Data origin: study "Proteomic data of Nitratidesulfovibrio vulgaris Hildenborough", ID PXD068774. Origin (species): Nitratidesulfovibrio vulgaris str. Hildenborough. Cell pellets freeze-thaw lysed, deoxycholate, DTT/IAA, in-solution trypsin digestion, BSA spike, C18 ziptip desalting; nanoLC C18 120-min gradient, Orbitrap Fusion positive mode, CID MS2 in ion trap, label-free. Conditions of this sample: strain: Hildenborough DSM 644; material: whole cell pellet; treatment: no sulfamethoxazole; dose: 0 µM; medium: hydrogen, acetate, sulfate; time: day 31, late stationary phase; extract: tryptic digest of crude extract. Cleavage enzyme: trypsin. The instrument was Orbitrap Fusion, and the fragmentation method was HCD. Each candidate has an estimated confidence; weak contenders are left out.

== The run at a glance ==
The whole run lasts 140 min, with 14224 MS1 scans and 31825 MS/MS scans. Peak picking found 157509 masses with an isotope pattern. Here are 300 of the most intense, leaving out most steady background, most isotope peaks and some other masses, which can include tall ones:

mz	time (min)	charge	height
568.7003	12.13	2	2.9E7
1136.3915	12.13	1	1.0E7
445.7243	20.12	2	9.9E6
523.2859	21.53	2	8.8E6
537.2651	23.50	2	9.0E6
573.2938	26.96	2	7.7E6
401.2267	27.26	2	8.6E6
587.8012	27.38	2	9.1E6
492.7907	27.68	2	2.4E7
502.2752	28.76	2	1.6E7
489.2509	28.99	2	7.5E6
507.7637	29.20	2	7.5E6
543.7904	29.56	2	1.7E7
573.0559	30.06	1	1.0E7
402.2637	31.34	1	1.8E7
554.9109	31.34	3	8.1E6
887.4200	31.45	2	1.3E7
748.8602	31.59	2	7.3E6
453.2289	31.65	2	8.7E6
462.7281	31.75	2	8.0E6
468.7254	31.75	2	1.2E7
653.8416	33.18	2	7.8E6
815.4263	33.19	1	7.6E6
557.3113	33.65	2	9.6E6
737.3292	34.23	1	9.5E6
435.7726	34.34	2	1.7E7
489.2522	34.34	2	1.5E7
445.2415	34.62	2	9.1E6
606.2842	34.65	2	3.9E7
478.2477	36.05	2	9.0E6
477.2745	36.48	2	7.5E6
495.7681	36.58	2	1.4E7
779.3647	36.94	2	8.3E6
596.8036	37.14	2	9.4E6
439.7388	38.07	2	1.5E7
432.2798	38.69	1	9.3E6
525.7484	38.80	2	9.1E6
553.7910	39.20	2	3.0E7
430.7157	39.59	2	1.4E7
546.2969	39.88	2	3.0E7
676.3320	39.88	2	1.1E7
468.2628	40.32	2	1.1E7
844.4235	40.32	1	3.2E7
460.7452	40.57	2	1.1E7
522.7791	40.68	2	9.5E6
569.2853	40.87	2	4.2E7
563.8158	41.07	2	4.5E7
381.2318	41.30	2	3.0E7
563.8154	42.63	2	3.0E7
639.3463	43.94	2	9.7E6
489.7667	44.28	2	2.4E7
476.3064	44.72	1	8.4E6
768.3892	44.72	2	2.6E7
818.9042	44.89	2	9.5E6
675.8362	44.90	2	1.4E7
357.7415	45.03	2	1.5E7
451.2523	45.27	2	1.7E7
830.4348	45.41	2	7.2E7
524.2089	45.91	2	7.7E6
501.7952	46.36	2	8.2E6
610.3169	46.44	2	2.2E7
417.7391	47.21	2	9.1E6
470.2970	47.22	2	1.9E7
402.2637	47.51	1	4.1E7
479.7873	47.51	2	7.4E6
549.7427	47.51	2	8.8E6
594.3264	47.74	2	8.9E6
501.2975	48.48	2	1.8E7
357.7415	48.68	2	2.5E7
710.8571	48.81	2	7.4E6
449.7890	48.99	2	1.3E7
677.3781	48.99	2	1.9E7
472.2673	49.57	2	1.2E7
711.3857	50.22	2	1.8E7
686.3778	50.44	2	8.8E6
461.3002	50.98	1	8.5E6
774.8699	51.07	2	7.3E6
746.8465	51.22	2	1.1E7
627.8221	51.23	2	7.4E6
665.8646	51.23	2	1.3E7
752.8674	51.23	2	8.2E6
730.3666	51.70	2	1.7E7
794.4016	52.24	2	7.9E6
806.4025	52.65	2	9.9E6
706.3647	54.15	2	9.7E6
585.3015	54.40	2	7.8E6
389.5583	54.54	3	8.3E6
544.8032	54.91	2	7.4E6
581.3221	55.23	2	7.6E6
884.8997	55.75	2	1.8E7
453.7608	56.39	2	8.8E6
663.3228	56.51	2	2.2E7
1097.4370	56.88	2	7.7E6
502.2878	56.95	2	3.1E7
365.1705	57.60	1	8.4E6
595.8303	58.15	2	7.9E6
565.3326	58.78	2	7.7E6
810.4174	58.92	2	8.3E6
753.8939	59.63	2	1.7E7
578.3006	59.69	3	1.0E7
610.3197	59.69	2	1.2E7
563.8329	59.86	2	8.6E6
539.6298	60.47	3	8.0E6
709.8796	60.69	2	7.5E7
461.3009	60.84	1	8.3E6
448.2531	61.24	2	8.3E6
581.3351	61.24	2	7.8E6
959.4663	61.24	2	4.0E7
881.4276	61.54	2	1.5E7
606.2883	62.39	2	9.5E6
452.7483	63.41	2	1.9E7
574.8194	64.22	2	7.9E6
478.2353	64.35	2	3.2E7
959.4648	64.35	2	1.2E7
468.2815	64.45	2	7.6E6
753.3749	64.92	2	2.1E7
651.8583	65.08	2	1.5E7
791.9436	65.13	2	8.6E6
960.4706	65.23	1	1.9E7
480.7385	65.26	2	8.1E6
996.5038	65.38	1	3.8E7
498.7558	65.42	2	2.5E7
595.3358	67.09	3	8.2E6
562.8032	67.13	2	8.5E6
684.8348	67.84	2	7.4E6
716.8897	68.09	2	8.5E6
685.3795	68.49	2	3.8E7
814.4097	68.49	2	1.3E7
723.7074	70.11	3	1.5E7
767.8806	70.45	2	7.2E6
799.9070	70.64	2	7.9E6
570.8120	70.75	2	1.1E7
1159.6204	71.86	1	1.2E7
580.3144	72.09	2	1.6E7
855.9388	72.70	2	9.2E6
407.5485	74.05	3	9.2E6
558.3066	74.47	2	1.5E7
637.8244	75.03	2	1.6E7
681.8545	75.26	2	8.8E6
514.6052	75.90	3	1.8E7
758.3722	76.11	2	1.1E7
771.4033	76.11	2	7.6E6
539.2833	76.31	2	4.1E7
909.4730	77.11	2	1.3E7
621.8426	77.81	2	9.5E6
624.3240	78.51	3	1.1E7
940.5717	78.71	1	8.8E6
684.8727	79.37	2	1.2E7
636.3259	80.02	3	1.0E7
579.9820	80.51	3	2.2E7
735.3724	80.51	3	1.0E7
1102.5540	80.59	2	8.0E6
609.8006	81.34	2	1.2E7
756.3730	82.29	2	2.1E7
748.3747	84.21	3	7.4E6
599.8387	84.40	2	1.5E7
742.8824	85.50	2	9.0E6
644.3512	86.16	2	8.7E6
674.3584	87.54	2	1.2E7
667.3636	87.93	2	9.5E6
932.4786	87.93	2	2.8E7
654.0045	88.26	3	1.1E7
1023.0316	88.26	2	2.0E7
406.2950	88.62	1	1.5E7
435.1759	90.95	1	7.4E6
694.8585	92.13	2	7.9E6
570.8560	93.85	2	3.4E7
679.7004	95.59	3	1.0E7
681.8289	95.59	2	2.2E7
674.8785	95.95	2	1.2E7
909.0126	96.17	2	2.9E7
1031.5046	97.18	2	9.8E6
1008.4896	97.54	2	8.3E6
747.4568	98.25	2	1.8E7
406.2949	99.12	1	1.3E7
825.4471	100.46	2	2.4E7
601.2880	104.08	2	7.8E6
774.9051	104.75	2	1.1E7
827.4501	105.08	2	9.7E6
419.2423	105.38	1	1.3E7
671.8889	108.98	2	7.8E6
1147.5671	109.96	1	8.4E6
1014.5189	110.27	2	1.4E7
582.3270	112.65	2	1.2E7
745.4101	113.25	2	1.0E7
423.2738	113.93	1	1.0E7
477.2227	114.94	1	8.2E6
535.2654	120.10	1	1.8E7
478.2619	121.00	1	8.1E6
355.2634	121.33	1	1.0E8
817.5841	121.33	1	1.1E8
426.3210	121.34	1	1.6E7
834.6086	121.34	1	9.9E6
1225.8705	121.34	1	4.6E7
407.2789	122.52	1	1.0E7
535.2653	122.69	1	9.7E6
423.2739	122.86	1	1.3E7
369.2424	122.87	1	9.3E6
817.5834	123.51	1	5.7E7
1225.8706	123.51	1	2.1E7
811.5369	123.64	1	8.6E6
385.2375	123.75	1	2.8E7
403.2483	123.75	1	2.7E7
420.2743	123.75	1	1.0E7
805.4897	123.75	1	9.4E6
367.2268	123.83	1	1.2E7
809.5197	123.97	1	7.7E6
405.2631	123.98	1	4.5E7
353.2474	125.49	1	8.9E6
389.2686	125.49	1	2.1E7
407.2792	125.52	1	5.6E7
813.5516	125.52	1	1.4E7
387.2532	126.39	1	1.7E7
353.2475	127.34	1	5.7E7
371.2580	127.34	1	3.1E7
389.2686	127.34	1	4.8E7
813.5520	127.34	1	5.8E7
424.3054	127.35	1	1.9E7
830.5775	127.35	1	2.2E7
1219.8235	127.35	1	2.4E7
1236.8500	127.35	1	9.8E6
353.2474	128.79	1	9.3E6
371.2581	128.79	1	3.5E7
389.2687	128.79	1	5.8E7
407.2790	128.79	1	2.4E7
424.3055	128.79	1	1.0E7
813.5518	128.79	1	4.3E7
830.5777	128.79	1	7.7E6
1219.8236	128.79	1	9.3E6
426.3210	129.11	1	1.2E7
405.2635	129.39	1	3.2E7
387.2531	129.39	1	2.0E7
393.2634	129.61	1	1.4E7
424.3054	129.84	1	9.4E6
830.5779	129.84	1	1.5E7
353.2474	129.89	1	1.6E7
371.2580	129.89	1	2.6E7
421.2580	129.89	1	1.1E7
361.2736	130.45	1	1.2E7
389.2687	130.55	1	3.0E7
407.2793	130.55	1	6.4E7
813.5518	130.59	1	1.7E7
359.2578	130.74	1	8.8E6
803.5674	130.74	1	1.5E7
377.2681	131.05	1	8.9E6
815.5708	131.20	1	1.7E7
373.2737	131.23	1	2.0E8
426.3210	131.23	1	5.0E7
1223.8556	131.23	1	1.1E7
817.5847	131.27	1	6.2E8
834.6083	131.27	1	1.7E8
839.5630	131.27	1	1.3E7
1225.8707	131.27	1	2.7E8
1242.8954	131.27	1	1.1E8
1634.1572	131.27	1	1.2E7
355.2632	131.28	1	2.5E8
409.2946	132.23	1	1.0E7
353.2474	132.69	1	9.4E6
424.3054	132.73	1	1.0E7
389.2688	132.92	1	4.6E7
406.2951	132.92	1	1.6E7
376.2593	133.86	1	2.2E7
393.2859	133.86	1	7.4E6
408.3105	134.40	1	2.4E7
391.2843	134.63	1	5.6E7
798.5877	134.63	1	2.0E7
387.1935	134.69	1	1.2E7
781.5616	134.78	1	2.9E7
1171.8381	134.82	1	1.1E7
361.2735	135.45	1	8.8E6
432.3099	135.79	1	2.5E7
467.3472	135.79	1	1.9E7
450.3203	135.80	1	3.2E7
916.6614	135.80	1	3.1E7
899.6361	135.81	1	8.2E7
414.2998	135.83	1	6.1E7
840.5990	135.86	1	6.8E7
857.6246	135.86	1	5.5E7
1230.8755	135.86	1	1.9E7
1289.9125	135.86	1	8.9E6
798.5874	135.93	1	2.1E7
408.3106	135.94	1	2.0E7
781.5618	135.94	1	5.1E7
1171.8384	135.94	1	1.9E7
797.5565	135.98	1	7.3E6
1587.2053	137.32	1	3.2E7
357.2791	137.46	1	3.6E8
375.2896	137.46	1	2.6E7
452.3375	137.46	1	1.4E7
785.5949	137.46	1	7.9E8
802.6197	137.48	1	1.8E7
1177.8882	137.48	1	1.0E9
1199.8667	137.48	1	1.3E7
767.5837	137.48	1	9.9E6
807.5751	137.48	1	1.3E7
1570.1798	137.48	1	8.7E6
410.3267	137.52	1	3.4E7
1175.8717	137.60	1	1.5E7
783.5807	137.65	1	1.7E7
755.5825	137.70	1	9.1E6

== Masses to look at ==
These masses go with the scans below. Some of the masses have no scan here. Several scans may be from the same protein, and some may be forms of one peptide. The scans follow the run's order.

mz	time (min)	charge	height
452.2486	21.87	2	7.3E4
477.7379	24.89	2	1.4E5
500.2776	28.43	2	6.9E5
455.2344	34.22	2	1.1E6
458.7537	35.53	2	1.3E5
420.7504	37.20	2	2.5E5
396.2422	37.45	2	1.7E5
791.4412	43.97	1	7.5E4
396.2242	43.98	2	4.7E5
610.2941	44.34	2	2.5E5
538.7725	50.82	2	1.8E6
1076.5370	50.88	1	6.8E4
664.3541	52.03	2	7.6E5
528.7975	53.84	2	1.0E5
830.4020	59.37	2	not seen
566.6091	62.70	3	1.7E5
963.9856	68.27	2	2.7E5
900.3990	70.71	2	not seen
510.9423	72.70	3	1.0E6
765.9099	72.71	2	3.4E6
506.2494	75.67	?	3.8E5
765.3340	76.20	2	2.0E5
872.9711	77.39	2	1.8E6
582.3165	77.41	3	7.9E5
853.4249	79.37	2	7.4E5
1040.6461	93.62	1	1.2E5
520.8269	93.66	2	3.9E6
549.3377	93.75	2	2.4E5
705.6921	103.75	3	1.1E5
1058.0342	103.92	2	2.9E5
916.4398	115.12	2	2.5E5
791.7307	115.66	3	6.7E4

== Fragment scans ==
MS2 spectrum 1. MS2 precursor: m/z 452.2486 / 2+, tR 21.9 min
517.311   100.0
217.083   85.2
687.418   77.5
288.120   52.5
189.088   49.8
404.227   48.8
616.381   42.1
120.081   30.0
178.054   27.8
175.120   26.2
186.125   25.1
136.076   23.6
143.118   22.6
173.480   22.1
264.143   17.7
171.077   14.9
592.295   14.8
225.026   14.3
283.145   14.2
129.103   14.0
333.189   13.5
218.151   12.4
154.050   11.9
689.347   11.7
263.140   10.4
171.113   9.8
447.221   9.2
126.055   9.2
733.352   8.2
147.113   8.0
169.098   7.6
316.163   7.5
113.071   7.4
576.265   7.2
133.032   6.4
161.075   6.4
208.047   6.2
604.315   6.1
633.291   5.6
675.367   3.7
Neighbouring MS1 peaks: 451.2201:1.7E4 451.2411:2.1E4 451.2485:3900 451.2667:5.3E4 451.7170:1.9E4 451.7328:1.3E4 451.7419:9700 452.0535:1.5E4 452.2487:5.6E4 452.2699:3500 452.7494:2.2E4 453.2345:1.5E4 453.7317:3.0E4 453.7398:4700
Ranked matches: {"SEAVLASAR": "99%"}
Source protein: protein-glutamate O-methyltransferase (cheR-2, Q72AC1)
Annotated peaks:
175.120	y1 +R
333.189	y3 +SA
404.227	y4 +A
517.311	y5 +L
616.381	y6 +V
687.418	y7 +A
217.083	b2 +SE
288.120	b3 +A
316.163	y3-NH3
189.088	a2
143.118	internal AV-CO
171.113	internal AV

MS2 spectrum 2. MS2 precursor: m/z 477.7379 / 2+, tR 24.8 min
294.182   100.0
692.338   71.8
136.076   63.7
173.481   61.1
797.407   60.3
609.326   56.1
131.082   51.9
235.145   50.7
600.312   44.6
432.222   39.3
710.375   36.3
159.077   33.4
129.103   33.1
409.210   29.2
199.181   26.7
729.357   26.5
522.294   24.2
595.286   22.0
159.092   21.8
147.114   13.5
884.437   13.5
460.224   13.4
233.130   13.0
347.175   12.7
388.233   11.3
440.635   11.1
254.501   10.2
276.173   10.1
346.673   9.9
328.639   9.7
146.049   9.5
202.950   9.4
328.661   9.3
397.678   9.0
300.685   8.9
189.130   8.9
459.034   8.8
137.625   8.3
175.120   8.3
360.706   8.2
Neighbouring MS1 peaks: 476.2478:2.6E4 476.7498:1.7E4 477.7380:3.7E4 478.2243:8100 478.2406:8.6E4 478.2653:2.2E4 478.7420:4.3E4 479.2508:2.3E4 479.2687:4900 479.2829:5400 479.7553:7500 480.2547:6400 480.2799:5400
Ranked matches: {"YVPYAGER": "98%"}
Source protein: 3-octaprenyl-4-hydroxybenzoate carboxy-lyase family protein (DVU_2320, Q729N0)
Annotated peaks:
175.120	y1 +R
432.222	y4 +AGE
595.286	y5 +Y
692.338	y6 +P
346.673	y6 2+
235.145	a2
136.076	imm(Y)
Likely also present: ASSTSIDFK (2+), giving y1 147.114, b2 159.077, y2 294.182, y3 409.210, y4 522.294, y5 609.326, y6 710.375, y7 797.407, y8 884.437

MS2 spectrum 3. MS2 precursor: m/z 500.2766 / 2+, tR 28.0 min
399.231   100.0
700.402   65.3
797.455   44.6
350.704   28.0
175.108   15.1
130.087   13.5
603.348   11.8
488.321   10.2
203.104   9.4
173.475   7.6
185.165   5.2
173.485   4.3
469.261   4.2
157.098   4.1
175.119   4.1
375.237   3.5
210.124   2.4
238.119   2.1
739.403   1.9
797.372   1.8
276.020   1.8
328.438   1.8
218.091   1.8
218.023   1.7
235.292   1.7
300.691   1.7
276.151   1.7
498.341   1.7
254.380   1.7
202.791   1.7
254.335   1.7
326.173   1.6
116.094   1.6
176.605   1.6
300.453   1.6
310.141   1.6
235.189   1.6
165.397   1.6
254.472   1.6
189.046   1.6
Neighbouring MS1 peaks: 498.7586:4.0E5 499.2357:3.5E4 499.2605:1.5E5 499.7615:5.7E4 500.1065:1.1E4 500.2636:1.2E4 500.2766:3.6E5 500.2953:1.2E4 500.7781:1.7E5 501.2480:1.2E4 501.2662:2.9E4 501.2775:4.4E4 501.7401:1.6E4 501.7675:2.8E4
Ranked matches: {"TTPPDIISR": "99%"}
Source protein: protein-glutamate O-methyltransferase (cheR-2, Q72AC1)
Annotated peaks:
175.119	y1 +R
375.237	y3 +IS
488.321	y4 +I
603.348	y5 +D
700.402	y6 +P
350.704	y6 2+
797.455	y7 +P
399.231	y7 2+
203.104	b2 +TT
175.108	a2
310.141	internal PPD
326.173	internal PDI

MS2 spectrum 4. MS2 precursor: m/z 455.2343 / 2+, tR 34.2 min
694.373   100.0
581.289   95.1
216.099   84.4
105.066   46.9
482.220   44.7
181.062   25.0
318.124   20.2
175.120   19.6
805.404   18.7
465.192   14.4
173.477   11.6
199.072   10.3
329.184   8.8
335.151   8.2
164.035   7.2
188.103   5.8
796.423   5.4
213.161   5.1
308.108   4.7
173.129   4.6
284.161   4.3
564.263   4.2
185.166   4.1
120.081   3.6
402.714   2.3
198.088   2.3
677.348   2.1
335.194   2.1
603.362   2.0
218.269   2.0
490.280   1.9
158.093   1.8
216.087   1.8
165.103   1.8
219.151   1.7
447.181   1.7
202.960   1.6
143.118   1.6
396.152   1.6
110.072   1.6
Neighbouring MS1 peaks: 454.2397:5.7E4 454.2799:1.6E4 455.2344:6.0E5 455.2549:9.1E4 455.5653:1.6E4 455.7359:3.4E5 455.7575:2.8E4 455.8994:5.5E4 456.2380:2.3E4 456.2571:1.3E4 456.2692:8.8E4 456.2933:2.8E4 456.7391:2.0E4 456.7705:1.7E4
Ranked matches: {"SQIVFC[+57.0215]R": "99%"}
Source protein: protein-glutamate O-methyltransferase (cheR-2, Q72AC1)
Annotated peaks:
175.120	y1 +R
335.151	y2 +C[+57.0215]
482.220	y3 +F
581.289	y4 +V
694.373	y5 +I
216.099	b2 +SQ
329.184	b3 +I
158.093	y1-NH3
318.124	y2-NH3
465.192	y3-NH3
564.263	y4-NH3
677.348	y5-NH3
805.404	y6-NH3
198.088	b2-H2O
199.072	b2-NH3
188.103	a2
185.166	internal IV-CO
213.161	internal IV
308.108	internal FC[+57.0215]
120.081	imm(F)

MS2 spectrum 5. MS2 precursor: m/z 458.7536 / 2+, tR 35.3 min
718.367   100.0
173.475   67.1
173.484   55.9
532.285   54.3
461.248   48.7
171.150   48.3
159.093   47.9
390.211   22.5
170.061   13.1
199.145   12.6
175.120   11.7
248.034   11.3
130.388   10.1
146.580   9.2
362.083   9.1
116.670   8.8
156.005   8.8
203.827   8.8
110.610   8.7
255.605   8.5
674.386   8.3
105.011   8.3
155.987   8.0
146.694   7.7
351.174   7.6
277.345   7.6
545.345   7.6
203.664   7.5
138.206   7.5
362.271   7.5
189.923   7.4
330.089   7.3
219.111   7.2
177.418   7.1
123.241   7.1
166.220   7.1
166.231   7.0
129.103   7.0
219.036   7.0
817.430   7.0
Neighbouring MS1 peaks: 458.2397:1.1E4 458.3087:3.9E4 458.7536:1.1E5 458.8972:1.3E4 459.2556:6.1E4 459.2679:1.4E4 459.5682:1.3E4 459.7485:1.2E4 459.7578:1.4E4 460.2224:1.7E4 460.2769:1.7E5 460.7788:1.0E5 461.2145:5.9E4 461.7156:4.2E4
Ranked matches: {"VVWAAAGSR": "99%"}
Source protein: 3-octaprenyl-4-hydroxybenzoate carboxy-lyase family protein (DVU_2320, Q729N0)
Annotated peaks:
175.120	y1 +R
390.211	y4 +AGS
461.248	y5 +A
532.285	y6 +A
718.367	y7 +W
817.430	y8 +V
199.145	b2 +VV
351.174	y7-NH3 2+
171.150	a2
159.093	imm(W)

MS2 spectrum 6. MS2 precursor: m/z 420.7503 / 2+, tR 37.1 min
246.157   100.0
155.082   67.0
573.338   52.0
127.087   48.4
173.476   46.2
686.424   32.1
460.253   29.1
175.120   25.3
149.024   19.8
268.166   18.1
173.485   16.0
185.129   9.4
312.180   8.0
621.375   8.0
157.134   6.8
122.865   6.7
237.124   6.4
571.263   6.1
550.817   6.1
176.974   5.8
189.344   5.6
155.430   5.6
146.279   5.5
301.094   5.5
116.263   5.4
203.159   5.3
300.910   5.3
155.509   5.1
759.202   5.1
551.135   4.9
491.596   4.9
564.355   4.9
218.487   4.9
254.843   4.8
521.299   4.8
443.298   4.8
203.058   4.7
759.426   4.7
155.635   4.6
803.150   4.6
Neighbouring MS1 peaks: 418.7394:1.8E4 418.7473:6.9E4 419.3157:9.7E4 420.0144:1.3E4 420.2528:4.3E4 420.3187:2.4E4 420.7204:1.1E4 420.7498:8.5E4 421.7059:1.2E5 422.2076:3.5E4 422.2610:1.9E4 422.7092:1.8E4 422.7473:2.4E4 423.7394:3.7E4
Ranked matches: {"GPLIVDAR": "99%"}
Source protein: 3-octaprenyl-4-hydroxybenzoate carboxy-lyase family protein (DVU_2320, Q729N0)
Annotated peaks:
175.120	y1 +R
246.157	y2 +A
460.253	y4 +VD
573.338	y5 +I
686.424	y6 +L
155.082	b2 +GP
268.166	b3 +L
127.087	a2

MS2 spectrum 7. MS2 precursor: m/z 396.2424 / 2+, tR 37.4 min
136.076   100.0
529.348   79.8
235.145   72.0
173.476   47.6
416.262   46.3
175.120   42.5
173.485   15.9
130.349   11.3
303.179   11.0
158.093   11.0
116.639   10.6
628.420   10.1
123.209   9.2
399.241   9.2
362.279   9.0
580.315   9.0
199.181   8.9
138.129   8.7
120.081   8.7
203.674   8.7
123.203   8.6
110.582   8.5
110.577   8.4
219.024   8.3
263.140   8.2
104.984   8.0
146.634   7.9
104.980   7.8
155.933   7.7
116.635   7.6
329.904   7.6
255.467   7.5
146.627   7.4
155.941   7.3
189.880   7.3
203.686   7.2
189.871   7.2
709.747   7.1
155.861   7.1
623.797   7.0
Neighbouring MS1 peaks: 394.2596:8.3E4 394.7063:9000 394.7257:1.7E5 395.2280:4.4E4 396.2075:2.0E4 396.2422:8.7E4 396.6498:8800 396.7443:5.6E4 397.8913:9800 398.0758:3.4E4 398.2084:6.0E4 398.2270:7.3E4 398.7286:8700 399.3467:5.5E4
Ranked matches: {"YVIIGAR": "99%"}
Source protein: 3-octaprenyl-4-hydroxybenzoate carboxy-lyase family protein (DVU_2320, Q729N0)
Annotated peaks:
175.120	y1 +R
303.179	y3 +GA
416.262	y4 +I
529.348	y5 +I
628.420	y6 +V
263.140	b2 +YV
158.093	y1-NH3
399.241	y4-NH3
235.145	a2
136.076	imm(Y)

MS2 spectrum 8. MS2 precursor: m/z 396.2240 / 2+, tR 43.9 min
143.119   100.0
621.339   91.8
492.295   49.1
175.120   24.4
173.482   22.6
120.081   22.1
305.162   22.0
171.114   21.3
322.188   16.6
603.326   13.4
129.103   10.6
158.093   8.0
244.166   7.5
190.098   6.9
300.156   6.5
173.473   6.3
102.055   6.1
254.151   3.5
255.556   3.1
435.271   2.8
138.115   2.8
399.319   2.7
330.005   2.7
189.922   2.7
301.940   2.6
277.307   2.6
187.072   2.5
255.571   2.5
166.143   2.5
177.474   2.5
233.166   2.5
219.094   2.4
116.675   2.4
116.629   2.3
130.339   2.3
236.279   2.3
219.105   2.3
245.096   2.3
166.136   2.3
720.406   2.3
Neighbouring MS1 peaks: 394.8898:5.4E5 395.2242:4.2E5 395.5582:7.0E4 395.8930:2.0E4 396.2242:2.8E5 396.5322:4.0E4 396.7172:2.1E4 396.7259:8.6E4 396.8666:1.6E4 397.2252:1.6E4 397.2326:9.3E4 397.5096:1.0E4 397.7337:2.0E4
Ranked matches: {"AVEGIFR": "99%"}
Source protein: 3-octaprenyl-4-hydroxybenzoate carboxy-lyase family protein (DVU_2320, Q729N0)
Annotated peaks:
175.120	y1 +R
322.188	y2 +F
435.271	y3 +I
492.295	y4 +G
621.339	y5 +E
720.406	y6 +V
171.114	b2 +AV
300.156	b3 +E
158.093	y1-NH3
305.162	y2-NH3
603.326	y5-H2O
143.119	a2
187.072	internal EG
102.055	imm(E)
120.081	imm(F)

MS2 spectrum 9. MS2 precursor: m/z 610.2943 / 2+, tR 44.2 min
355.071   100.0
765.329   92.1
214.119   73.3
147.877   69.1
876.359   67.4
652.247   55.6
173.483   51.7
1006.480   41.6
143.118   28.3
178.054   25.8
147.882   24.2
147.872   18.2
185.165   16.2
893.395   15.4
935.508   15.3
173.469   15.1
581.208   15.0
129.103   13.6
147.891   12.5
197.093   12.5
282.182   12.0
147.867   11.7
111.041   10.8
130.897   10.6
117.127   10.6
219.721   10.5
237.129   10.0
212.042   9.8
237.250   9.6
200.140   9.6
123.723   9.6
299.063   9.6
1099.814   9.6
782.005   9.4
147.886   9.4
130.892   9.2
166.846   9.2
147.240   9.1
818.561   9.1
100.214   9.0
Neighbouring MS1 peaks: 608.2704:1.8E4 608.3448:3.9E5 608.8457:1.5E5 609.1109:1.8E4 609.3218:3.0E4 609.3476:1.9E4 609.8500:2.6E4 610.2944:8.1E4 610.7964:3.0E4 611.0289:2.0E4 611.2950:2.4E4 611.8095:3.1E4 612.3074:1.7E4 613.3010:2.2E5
Ranked matches: {"KGM[+15.9949]YSDYALR": "60%", "none of these": "40%"}
Source protein: protein-glutamate O-methyltransferase (cheR-2, Q72AC1), if the peptide is right
Annotated peaks: no assignments

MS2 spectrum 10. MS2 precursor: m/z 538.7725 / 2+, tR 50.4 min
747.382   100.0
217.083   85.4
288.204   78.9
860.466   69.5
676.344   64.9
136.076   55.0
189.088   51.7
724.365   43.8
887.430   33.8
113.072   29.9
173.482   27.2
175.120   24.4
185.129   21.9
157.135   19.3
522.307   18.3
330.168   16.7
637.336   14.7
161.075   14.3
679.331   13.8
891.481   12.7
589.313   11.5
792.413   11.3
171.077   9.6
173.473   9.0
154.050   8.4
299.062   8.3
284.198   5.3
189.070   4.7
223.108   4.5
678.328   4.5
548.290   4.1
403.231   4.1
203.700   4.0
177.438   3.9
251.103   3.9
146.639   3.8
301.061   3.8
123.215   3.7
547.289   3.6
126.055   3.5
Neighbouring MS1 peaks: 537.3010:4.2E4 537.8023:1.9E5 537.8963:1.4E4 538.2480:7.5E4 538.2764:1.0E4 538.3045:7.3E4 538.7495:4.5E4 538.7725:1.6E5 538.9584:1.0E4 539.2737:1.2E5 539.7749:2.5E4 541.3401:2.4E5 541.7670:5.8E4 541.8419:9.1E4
Ranked matches: {"SEIASWDIR": "99%"}
Source protein: protein-glutamate O-methyltransferase (cheR-2, Q72AC1)
Annotated peaks:
175.120	y1 +R
288.204	y2 +I
403.231	y3 +D
589.313	y4 +W
676.344	y5 +S
747.382	y6 +A
860.466	y7 +I
217.083	b2 +SE
330.168	b3 +I
189.088	a2
157.135	internal IA-CO
185.129	internal IA

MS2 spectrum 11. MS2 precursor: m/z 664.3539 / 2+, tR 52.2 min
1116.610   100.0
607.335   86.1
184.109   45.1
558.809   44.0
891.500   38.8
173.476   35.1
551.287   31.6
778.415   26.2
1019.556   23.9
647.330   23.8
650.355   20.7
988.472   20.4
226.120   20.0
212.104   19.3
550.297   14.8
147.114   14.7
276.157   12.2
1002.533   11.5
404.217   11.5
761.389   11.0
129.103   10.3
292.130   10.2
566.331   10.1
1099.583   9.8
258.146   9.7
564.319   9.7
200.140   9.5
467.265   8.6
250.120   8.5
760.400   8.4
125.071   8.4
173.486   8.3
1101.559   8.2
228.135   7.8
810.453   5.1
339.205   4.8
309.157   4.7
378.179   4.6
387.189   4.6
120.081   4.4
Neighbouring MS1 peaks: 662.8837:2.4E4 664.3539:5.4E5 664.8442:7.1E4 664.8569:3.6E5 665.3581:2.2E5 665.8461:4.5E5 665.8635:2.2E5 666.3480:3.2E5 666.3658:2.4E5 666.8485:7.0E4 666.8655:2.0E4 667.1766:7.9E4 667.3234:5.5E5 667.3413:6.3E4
Ranked matches: {"NPPQLQVFQEK": "99%"}
Source protein: protein-glutamate O-methyltransferase (cheR-2, Q72AC1)
Annotated peaks:
147.114	y1 +K
276.157	y2 +E
404.217	y3 +Q
551.287	y4 +F
650.355	y5 +V
778.415	y6 +Q
891.500	y7 +L
1019.556	y8 +Q
1116.610	y9 +P
558.809	y9 2+
607.335	y10 2+ +P
212.104	b2 +NP
309.157	b3 +P
550.297	b5 +QL
129.103	y1-H2O
258.146	y2-H2O
387.189	y3-NH3
761.389	y6-NH3
1002.533	y8-NH3
1099.583	y9-NH3
292.130	b3-NH3
760.400	b7-NH3
184.109	a2
200.140	internal QV-CO
226.120	internal PQ
228.135	internal QV
339.205	internal PQL
467.265	internal PQLQ
564.319	internal PPQLQ
566.331	internal PQLQV
120.081	imm(F)

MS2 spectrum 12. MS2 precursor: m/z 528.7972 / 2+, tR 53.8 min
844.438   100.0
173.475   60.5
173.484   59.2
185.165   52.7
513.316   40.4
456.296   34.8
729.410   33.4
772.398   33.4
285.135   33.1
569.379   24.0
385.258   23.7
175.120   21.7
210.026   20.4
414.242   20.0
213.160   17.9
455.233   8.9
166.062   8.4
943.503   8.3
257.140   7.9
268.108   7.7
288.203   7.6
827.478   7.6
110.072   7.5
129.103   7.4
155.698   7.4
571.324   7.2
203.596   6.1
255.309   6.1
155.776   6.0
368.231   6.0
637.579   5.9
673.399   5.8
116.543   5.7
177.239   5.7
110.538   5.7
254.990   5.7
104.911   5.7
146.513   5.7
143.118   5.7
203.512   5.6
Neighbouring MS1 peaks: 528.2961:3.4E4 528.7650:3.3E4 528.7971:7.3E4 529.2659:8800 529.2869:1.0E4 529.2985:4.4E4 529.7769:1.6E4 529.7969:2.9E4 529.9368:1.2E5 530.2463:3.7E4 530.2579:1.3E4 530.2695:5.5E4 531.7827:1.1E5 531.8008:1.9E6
Ranked matches: {"LVDC[+57.0215]LAPLR": "99%"}
Source protein: D-glycero-beta-D-manno-heptose 1-phosphate adenylyltransferase (DVU_0144, Q72FR9)
Annotated peaks:
175.120	y1 +R
288.203	y2 +L
385.258	y3 +P
456.296	y4 +A
569.379	y5 +L
729.410	y6 +C[+57.0215]
844.438	y7 +D
943.503	y8 +V
213.160	b2 +LV
368.231	y3-NH3
185.165	a2

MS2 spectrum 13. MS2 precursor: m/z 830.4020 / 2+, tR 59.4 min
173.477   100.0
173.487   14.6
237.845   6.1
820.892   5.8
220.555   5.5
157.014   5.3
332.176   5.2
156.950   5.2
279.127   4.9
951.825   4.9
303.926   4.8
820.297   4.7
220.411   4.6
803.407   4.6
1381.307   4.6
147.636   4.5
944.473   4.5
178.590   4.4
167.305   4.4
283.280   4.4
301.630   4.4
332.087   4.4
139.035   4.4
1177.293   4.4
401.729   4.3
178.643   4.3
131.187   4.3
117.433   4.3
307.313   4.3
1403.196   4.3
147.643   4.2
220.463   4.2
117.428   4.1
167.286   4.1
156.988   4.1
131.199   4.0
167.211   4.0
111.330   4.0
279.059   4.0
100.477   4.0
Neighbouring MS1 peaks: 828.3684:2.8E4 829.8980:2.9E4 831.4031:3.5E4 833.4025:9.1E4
Ranked matches: no reliable match

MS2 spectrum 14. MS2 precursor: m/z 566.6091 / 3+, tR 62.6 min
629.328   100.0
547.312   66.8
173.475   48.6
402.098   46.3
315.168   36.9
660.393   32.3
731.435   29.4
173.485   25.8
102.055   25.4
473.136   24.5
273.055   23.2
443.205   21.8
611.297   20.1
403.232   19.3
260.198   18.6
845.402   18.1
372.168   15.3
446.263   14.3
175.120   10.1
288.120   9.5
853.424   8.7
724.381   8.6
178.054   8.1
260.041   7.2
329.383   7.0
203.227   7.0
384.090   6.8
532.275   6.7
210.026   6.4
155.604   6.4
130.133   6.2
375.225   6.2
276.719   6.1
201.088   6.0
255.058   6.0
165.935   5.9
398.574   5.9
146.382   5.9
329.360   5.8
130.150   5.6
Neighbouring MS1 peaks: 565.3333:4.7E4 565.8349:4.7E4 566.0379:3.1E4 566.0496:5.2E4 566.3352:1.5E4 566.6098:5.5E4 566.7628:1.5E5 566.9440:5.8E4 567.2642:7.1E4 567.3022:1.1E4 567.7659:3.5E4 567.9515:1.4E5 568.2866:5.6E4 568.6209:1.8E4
Ranked matches: {"SFHAPALETDPEVER": "99%"}
Source protein: 3-octaprenyl-4-hydroxybenzoate carboxy-lyase family protein (DVU_2320, Q729N0)
Annotated peaks:
175.120	y1 +R
403.232	y3 +VE
532.275	y4 +E
629.328	y5 +P
315.168	y5 2+
845.402	y7 +TD
372.168	b3 +SFH
443.205	b4 +A
611.297	b6 +PA
724.381	b7 +L
853.424	b8 +E
102.055	imm(E)

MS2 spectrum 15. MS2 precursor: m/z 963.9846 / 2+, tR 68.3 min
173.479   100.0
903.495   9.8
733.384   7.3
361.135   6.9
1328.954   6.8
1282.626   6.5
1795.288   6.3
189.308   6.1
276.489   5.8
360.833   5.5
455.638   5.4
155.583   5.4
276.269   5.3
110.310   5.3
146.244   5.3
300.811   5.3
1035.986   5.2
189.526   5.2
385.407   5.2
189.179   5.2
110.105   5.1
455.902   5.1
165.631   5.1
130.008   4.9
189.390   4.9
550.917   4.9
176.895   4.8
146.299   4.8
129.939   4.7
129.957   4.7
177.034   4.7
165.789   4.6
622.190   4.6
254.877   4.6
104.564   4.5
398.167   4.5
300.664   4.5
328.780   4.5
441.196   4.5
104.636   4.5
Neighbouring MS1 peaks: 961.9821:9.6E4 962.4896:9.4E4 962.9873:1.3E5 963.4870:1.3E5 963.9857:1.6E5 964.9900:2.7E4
Ranked matches: {"TTIDTLDYTGISLNQGSK": "60%", "none of these": "40%"}
Source protein: 3-octaprenyl-4-hydroxybenzoate carboxy-lyase family protein (DVU_2320, Q729N0), if the peptide is right
Annotated peaks:
733.384	y7
903.495	y9 +GI
1282.626	y12 +DYT

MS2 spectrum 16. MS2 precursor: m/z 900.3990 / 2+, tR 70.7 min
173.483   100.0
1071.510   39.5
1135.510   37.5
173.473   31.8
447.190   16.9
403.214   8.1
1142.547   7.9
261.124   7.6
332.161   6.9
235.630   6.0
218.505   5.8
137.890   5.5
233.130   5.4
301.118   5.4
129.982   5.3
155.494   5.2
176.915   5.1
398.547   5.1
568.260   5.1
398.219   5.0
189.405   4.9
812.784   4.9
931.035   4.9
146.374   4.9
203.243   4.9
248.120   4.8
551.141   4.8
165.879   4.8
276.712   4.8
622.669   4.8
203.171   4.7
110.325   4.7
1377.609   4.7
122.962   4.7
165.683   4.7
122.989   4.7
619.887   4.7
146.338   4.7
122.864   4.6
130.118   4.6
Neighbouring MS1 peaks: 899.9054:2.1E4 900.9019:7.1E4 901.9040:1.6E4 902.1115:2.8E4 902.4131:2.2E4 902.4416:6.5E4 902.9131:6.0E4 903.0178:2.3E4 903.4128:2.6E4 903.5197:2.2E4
Ranked matches: no confident match

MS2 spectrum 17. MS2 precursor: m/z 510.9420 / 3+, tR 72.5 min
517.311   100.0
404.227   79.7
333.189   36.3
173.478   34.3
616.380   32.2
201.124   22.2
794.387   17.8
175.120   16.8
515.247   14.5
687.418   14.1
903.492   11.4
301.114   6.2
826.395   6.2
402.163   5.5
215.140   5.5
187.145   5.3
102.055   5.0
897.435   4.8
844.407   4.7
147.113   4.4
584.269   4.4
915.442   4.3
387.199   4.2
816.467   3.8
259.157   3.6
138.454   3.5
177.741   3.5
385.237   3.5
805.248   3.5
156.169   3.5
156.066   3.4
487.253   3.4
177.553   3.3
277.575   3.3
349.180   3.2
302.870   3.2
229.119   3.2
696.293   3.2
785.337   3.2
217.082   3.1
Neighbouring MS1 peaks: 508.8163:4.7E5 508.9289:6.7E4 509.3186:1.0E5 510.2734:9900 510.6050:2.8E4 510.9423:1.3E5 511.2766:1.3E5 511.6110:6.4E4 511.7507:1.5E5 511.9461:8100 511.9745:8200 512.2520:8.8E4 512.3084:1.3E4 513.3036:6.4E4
Against scan 1, this peptide measures about 627.32 Da heavier. Recurring here: scan 1's y1, y3, y4, y5, y6 and y7. Moved by the same mass: scan 1's b2 to 844.407 (b8 here), b3 to 915.442 (b9 here).
Ranked matches: {"ITANDLSEAVLASAR": "99%"}
Source protein: protein-glutamate O-methyltransferase (cheR-2, Q72AC1)
Annotated peaks:
175.120	y1 +R
333.189	y3 +SA
404.227	y4 +A
517.311	y5 +L
259.157	y5 2+
616.380	y6 +V
687.418	y7 +A
816.467	y8 +E
903.492	y9 +S
215.140	b2 +IT
515.247	b5 +AND
844.407	b8 +LSE
915.442	b9 +A
387.199	y4-NH3
826.395	b8-H2O
897.435	b9-H2O
187.145	a2
487.253	a5
201.124	internal LS
217.082	internal SE
229.119	internal DL
301.114	internal AND
402.163	internal TAND
102.055	imm(E)

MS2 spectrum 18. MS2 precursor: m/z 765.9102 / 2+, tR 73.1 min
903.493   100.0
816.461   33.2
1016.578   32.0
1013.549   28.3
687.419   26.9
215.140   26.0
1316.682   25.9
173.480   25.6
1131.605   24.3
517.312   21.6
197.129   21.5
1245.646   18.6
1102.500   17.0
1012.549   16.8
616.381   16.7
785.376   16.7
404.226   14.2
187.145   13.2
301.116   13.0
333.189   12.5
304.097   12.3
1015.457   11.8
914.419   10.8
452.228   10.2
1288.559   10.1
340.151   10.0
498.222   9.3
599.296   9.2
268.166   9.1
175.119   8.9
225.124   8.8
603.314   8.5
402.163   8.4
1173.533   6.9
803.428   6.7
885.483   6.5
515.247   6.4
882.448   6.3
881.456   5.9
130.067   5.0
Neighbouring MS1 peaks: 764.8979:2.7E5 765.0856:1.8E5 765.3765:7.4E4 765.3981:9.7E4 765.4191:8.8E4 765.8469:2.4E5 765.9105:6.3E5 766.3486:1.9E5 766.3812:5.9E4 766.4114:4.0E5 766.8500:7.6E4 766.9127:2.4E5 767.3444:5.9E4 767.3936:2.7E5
The same neutral mass as scan 17, at another charge. Recurring here: scan 17's y1, y3, y4, y5, y6, y7, y8 and y9.
Ranked matches: {"ITANDLSEAVLASAR": "99%"}
Source protein: protein-glutamate O-methyltransferase (cheR-2, Q72AC1)
Annotated peaks:
175.119	y1 +R
333.189	y3 +SA
404.226	y4 +A
517.312	y5 +L
616.381	y6 +V
687.419	y7 +A
816.461	y8 +E
903.493	y9 +S
1016.578	y10 +L
1131.605	y11 +D
1245.646	y12 +N
1316.682	y13 +A
215.140	b2 +IT
515.247	b5 +AND
885.483	y9-H2O
197.129	b2-H2O
268.166	b3-H2O
498.222	b5-NH3
187.145	a2
301.116	internal AND
402.163	internal TAND

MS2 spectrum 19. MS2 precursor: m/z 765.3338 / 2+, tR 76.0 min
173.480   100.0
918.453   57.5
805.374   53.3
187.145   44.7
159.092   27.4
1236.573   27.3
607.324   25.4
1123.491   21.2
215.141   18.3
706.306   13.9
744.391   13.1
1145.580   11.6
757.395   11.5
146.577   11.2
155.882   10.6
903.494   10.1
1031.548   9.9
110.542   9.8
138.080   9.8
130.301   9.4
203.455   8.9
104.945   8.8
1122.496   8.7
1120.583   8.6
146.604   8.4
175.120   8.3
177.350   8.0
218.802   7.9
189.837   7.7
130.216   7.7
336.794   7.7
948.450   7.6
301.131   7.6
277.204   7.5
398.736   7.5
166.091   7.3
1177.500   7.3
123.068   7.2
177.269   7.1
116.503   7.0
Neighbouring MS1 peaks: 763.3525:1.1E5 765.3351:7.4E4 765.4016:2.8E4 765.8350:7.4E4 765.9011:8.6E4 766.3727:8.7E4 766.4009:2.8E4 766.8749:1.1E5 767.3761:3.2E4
Ranked matches: no reliable match

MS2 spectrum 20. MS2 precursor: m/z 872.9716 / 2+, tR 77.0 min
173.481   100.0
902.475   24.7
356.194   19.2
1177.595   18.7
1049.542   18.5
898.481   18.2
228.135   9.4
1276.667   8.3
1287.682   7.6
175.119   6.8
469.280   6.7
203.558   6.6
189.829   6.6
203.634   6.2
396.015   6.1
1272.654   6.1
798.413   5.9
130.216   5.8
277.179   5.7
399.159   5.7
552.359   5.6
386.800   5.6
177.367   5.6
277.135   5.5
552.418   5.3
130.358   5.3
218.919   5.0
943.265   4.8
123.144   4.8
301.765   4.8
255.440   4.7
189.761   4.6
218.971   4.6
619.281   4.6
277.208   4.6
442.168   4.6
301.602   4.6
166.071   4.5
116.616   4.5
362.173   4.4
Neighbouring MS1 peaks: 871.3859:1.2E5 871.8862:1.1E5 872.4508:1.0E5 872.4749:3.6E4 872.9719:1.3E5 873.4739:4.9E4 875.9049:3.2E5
Ranked matches: {"VQQLVQFGQINLSDR": "99%"}
Source protein: protein-glutamate O-methyltransferase (cheR-2, Q72AC1)
Annotated peaks:
175.119	y1 +R
902.475	y8
1049.542	y9 +F
1177.595	y10 +Q
1276.667	y11 +V
228.135	b2 +VQ
356.194	b3 +Q
469.280	b4 +L

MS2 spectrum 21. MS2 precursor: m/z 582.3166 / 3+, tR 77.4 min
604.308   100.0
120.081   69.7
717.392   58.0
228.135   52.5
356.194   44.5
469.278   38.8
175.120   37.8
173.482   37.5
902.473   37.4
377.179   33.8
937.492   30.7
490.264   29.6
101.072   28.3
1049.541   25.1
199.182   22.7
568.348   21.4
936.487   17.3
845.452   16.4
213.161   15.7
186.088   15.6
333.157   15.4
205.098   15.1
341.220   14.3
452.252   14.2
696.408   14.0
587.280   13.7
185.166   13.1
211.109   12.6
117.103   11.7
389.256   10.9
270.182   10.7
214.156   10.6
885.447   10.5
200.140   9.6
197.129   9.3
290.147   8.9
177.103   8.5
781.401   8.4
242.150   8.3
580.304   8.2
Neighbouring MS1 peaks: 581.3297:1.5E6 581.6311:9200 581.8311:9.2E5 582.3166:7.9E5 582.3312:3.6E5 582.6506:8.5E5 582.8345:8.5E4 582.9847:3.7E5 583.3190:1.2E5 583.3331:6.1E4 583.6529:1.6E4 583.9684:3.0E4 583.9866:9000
Same neutral mass as scan 20, at another charge and at about the same time. Shared peaks include that scan's b2, b3, b4, y1, y8 and y9.
Ranked matches: {"VQQLVQFGQINLSDR": "99%"}
Source protein: protein-glutamate O-methyltransferase (cheR-2, Q72AC1)
Annotated peaks:
175.120	y1 +R
290.147	y2 +D
377.179	y3 +S
490.264	y4 +L
604.308	y5 +N
717.392	y6 +I
845.452	y7 +Q
902.473	y8 +G
1049.541	y9 +F
228.135	b2 +VQ
356.194	b3 +Q
469.278	b4 +L
568.348	b5 +V
696.408	b6 +Q
587.280	y5-NH3
885.447	y8-NH3
580.304	y10-H2O 2+
211.109	b2-NH3
452.252	b4-NH3
200.140	a2
177.103	internal FG-CO
185.166	internal LV-CO
186.088	internal GQ
205.098	internal FG
213.161	internal LV
214.156	internal QL-CO
242.150	internal QL
333.157	internal QFG
341.220	internal QLV
101.072	imm(Q)
120.081	imm(F)

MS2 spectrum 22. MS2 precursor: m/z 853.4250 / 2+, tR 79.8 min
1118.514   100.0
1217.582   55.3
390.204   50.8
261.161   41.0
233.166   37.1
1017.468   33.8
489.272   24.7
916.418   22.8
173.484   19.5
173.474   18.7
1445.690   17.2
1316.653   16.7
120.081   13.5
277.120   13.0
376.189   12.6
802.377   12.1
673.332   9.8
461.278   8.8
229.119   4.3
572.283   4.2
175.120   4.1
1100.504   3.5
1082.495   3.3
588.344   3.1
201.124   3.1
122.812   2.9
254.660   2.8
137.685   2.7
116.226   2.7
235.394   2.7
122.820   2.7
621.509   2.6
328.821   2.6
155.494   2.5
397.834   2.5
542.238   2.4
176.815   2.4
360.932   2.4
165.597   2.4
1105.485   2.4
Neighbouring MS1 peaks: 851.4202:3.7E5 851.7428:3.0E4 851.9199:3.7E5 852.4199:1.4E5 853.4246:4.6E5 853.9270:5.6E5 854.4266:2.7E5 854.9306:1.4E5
Ranked matches: {"LFEVVTTNETSFYR": "99%"}
Source protein: protein-glutamate O-methyltransferase (cheR-2, Q72AC1)
Annotated peaks:
175.120	y1 +R
572.283	y4 +SFY
673.332	y5 +T
802.377	y6 +E
916.418	y7 +N
1017.468	y8 +T
1118.514	y9 +T
1217.582	y10 +V
1316.653	y11 +V
1445.690	y12 +E
261.161	b2 +LF
390.204	b3 +E
489.272	b4 +V
588.344	b5 +V
1100.504	y9-H2O
233.166	a2
461.278	a4
201.124	internal VT
229.119	internal EV
277.120	internal FE
376.189	internal FEV
120.081	imm(F)

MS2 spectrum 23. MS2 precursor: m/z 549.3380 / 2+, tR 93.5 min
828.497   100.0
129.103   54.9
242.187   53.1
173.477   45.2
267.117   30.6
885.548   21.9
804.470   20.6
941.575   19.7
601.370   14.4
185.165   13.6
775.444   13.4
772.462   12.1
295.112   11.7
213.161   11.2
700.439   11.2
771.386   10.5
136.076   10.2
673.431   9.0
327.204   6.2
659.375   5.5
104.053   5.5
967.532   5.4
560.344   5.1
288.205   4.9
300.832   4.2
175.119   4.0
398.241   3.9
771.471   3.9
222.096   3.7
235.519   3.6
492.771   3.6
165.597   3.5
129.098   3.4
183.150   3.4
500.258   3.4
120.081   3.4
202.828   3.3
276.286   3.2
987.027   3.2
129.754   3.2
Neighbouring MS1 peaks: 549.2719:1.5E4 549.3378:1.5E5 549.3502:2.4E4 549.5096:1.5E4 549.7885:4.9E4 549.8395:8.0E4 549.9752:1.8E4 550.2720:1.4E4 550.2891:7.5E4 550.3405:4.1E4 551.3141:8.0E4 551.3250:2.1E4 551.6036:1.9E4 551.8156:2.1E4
Ranked matches: {"[+57.0215]-VLGAVIAELR": "90%"}
Source protein: protein-glutamate O-methyltransferase (cheR-2, Q72AC1)
Annotated peaks:
175.119	y1 +R
288.205	y2 +L
601.370	y5 +IAE
700.439	y6 +V
771.471	y7 +A
828.497	y8 +G
941.575	y9 +L
327.204	b3 +[+57.0215]-VLG
398.241	b4 +A
129.103	a1
242.187	a2
185.165	internal VI-CO
213.161	internal VI

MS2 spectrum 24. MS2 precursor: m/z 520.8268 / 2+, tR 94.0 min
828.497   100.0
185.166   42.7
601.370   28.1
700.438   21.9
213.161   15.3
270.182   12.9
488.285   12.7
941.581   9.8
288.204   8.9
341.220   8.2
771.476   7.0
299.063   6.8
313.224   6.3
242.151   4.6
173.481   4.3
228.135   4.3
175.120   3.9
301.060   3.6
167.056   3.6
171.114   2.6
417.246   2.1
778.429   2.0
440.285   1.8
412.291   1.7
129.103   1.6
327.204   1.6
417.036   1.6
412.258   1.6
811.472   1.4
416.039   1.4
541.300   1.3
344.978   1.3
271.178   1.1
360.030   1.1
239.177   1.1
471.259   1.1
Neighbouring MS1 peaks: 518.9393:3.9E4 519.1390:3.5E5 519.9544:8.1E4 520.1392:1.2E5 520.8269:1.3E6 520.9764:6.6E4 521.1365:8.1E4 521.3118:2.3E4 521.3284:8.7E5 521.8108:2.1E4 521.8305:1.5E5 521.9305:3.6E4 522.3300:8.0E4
Compared with scan 23, this peptide measures about 57.02 Da lighter. Recurring here: that scan's y1, y2, y5, y6, y7, y8 and y9. Moved by the same mass: that scan's b3 to 270.182, b4 to 341.220.
Ranked matches: {"VLGAVIAELR": "99%"}
Source protein: protein-glutamate O-methyltransferase (cheR-2, Q72AC1)
Annotated peaks:
175.120	y1 +R
288.204	y2 +L
417.246	y3 +E
488.285	y4 +A
601.370	y5 +I
700.438	y6 +V
771.476	y7 +A
828.497	y8 +G
941.581	y9 +L
213.161	b2 +VL
270.182	b3 +G
341.220	b4 +A
440.285	b5 +V
271.178	y2-NH3
471.259	y4-NH3
811.472	y8-NH3
185.166	a2
313.224	a4
412.291	a5
171.114	internal LG
228.135	internal GAV
242.151	internal LGA

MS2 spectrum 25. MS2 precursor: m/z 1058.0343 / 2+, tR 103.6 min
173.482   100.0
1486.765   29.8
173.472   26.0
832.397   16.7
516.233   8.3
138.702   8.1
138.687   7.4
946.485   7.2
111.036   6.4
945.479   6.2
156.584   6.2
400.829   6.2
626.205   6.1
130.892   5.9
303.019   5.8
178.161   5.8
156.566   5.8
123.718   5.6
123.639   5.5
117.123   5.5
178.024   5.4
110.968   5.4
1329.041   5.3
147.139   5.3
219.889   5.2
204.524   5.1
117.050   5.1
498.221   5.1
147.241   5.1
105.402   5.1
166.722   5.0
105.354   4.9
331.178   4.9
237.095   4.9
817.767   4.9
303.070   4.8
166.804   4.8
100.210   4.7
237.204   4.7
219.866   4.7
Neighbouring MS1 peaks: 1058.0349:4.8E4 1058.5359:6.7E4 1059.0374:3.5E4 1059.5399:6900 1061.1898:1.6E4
Ranked matches: {"DLADTLPETLTLPDGFGSPR": "60%", "none of these": "40%"}
Source protein: 3-octaprenyl-4-hydroxybenzoate carboxy-lyase family protein (DVU_2320, Q729N0), if the peptide is right
Annotated peaks:
832.397	y8
945.479	y9 +L
1486.765	y14
516.233	b5
498.221	b5-H2O
946.485	y9 M+1

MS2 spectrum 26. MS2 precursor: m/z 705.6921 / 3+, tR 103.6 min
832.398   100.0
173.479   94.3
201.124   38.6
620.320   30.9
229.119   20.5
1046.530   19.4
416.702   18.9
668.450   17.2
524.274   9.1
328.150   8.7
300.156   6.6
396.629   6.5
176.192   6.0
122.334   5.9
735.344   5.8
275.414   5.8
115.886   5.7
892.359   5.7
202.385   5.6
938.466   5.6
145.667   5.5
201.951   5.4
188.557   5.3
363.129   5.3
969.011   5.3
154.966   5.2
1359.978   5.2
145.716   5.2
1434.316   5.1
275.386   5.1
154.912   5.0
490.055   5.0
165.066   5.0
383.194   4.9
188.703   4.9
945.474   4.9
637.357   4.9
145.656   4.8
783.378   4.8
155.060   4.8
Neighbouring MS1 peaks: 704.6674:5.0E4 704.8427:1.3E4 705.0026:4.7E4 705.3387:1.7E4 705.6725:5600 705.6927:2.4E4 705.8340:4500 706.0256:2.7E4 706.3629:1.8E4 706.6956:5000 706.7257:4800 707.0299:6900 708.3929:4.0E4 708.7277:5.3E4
Ranked matches: {"DLADTLPETLTLPDGFGSPR": "90%"}
Source protein: 3-octaprenyl-4-hydroxybenzoate carboxy-lyase family protein (DVU_2320, Q729N0)
Annotated peaks:
620.320	y6
735.344	y7 +D
832.398	y8 +P
416.702	y8 2+
945.474	y9 +L
1046.530	y10 +T
229.119	b2 +DL
300.156	b3 +A
201.124	a2
328.150	internal PET
383.194	internal LPDG

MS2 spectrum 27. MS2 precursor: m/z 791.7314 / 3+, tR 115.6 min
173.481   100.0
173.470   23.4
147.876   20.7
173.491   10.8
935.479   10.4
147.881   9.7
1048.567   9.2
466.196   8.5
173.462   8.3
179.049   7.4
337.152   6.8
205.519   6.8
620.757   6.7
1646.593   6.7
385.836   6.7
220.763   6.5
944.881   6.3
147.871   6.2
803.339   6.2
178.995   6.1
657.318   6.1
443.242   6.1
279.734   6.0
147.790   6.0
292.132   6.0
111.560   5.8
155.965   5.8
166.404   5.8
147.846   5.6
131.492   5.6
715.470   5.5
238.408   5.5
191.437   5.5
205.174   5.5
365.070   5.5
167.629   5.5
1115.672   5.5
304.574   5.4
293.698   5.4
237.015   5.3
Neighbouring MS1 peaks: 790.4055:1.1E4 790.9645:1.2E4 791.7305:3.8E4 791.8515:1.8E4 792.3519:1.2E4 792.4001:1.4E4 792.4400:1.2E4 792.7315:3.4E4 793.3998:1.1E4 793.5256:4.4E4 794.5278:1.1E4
Ranked matches: {"[-17.0265]-QPQELITC[+57.0215]GMALLGNTQTSLSK": "60%", "none of these": "40%"}
Source protein: 3-octaprenyl-4-hydroxybenzoate carboxy-lyase family protein (DVU_2320, Q729N0), if the peptide is right
Annotated peaks:
935.479	y9
1048.567	y10 +L
337.152	b3 +[-17.0265]-QPQ
466.196	b4 +E

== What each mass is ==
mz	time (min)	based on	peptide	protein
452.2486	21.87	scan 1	SEAVLASAR	cheR-2
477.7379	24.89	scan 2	YVPYAGER	3-octaprenyl-4-hydroxybenzoate carboxy-lyase family protein (Q729N0)
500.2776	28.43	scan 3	TTPPDIISR	cheR-2
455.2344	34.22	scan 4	SQIVFC[+57.0215]R	cheR-2
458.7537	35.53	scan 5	VVWAAAGSR	3-octaprenyl-4-hydroxybenzoate carboxy-lyase family protein (Q729N0)
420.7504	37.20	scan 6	GPLIVDAR	3-octaprenyl-4-hydroxybenzoate carboxy-lyase family protein (Q729N0)
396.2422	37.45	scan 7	YVIIGAR	3-octaprenyl-4-hydroxybenzoate carboxy-lyase family protein (Q729N0)
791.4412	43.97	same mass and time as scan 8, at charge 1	AVEGIFR	3-octaprenyl-4-hydroxybenzoate carboxy-lyase family protein (Q729N0)
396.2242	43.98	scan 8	AVEGIFR	3-octaprenyl-4-hydroxybenzoate carboxy-lyase family protein (Q729N0)
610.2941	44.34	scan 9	KGM[+15.9949]YSDYALR (uncertain)	cheR-2, if the peptide is right
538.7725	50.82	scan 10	SEIASWDIR	cheR-2
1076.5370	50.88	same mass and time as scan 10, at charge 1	SEIASWDIR	cheR-2
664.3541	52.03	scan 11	NPPQLQVFQEK	cheR-2
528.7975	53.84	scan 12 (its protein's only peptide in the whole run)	LVDC[+57.0215]LAPLR	D-glycero-beta-D-manno-heptose 1-phosphate adenylyltransferase (Q72FR9) (rests on one peptide)
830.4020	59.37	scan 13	no label	-
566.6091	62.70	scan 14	SFHAPALETDPEVER	3-octaprenyl-4-hydroxybenzoate carboxy-lyase family protein (Q729N0)
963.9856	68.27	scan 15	TTIDTLDYTGISLNQGSK (uncertain)	3-octaprenyl-4-hydroxybenzoate carboxy-lyase family protein (Q729N0), if the peptide is right
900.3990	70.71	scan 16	no label	-
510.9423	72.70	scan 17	ITANDLSEAVLASAR	cheR-2
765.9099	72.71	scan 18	ITANDLSEAVLASAR	cheR-2
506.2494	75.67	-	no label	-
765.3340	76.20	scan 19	no label	-
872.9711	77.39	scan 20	VQQLVQFGQINLSDR	cheR-2
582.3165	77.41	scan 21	VQQLVQFGQINLSDR	cheR-2
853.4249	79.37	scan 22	LFEVVTTNETSFYR	cheR-2
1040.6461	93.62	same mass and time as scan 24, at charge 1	VLGAVIAELR	cheR-2
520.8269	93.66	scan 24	VLGAVIAELR	cheR-2
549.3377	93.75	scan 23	[+57.0215]-VLGAVIAELR	cheR-2
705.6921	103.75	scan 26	DLADTLPETLTLPDGFGSPR	3-octaprenyl-4-hydroxybenzoate carboxy-lyase family protein (Q729N0)
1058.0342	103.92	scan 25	DLADTLPETLTLPDGFGSPR (uncertain)	3-octaprenyl-4-hydroxybenzoate carboxy-lyase family protein (Q729N0), if the peptide is right
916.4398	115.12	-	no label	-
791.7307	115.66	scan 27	[-17.0265]-QPQELITC[+57.0215]GMALLGNTQTSLSK (uncertain)	3-octaprenyl-4-hydroxybenzoate carboxy-lyase family protein (Q729N0), if the peptide is right

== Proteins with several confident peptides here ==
- Scans 1, 3, 4, 10, 11, 17, 18, 20, 21, 22, 23 and 24: 9 peptides of protein-glutamate O-methyltransferase (cheR-2, Q72AC1). These scans cover residues 81-115, 148-171, 182-190, 205-219 and 228-234 of its 292 residues. Scan 9 may belong here too.
- Scans 2, 5, 6, 7, 8, 14 and 26: 7 peptides of 3-octaprenyl-4-hydroxybenzoate carboxy-lyase family protein (DVU_2320, Q729N0). These scans cover residues 80-86, 364-371, 394-400, 452-460, 463-482, 572-579 and 582-596 of its 612 residues. Scans 15, 25 and 27 may belong here too.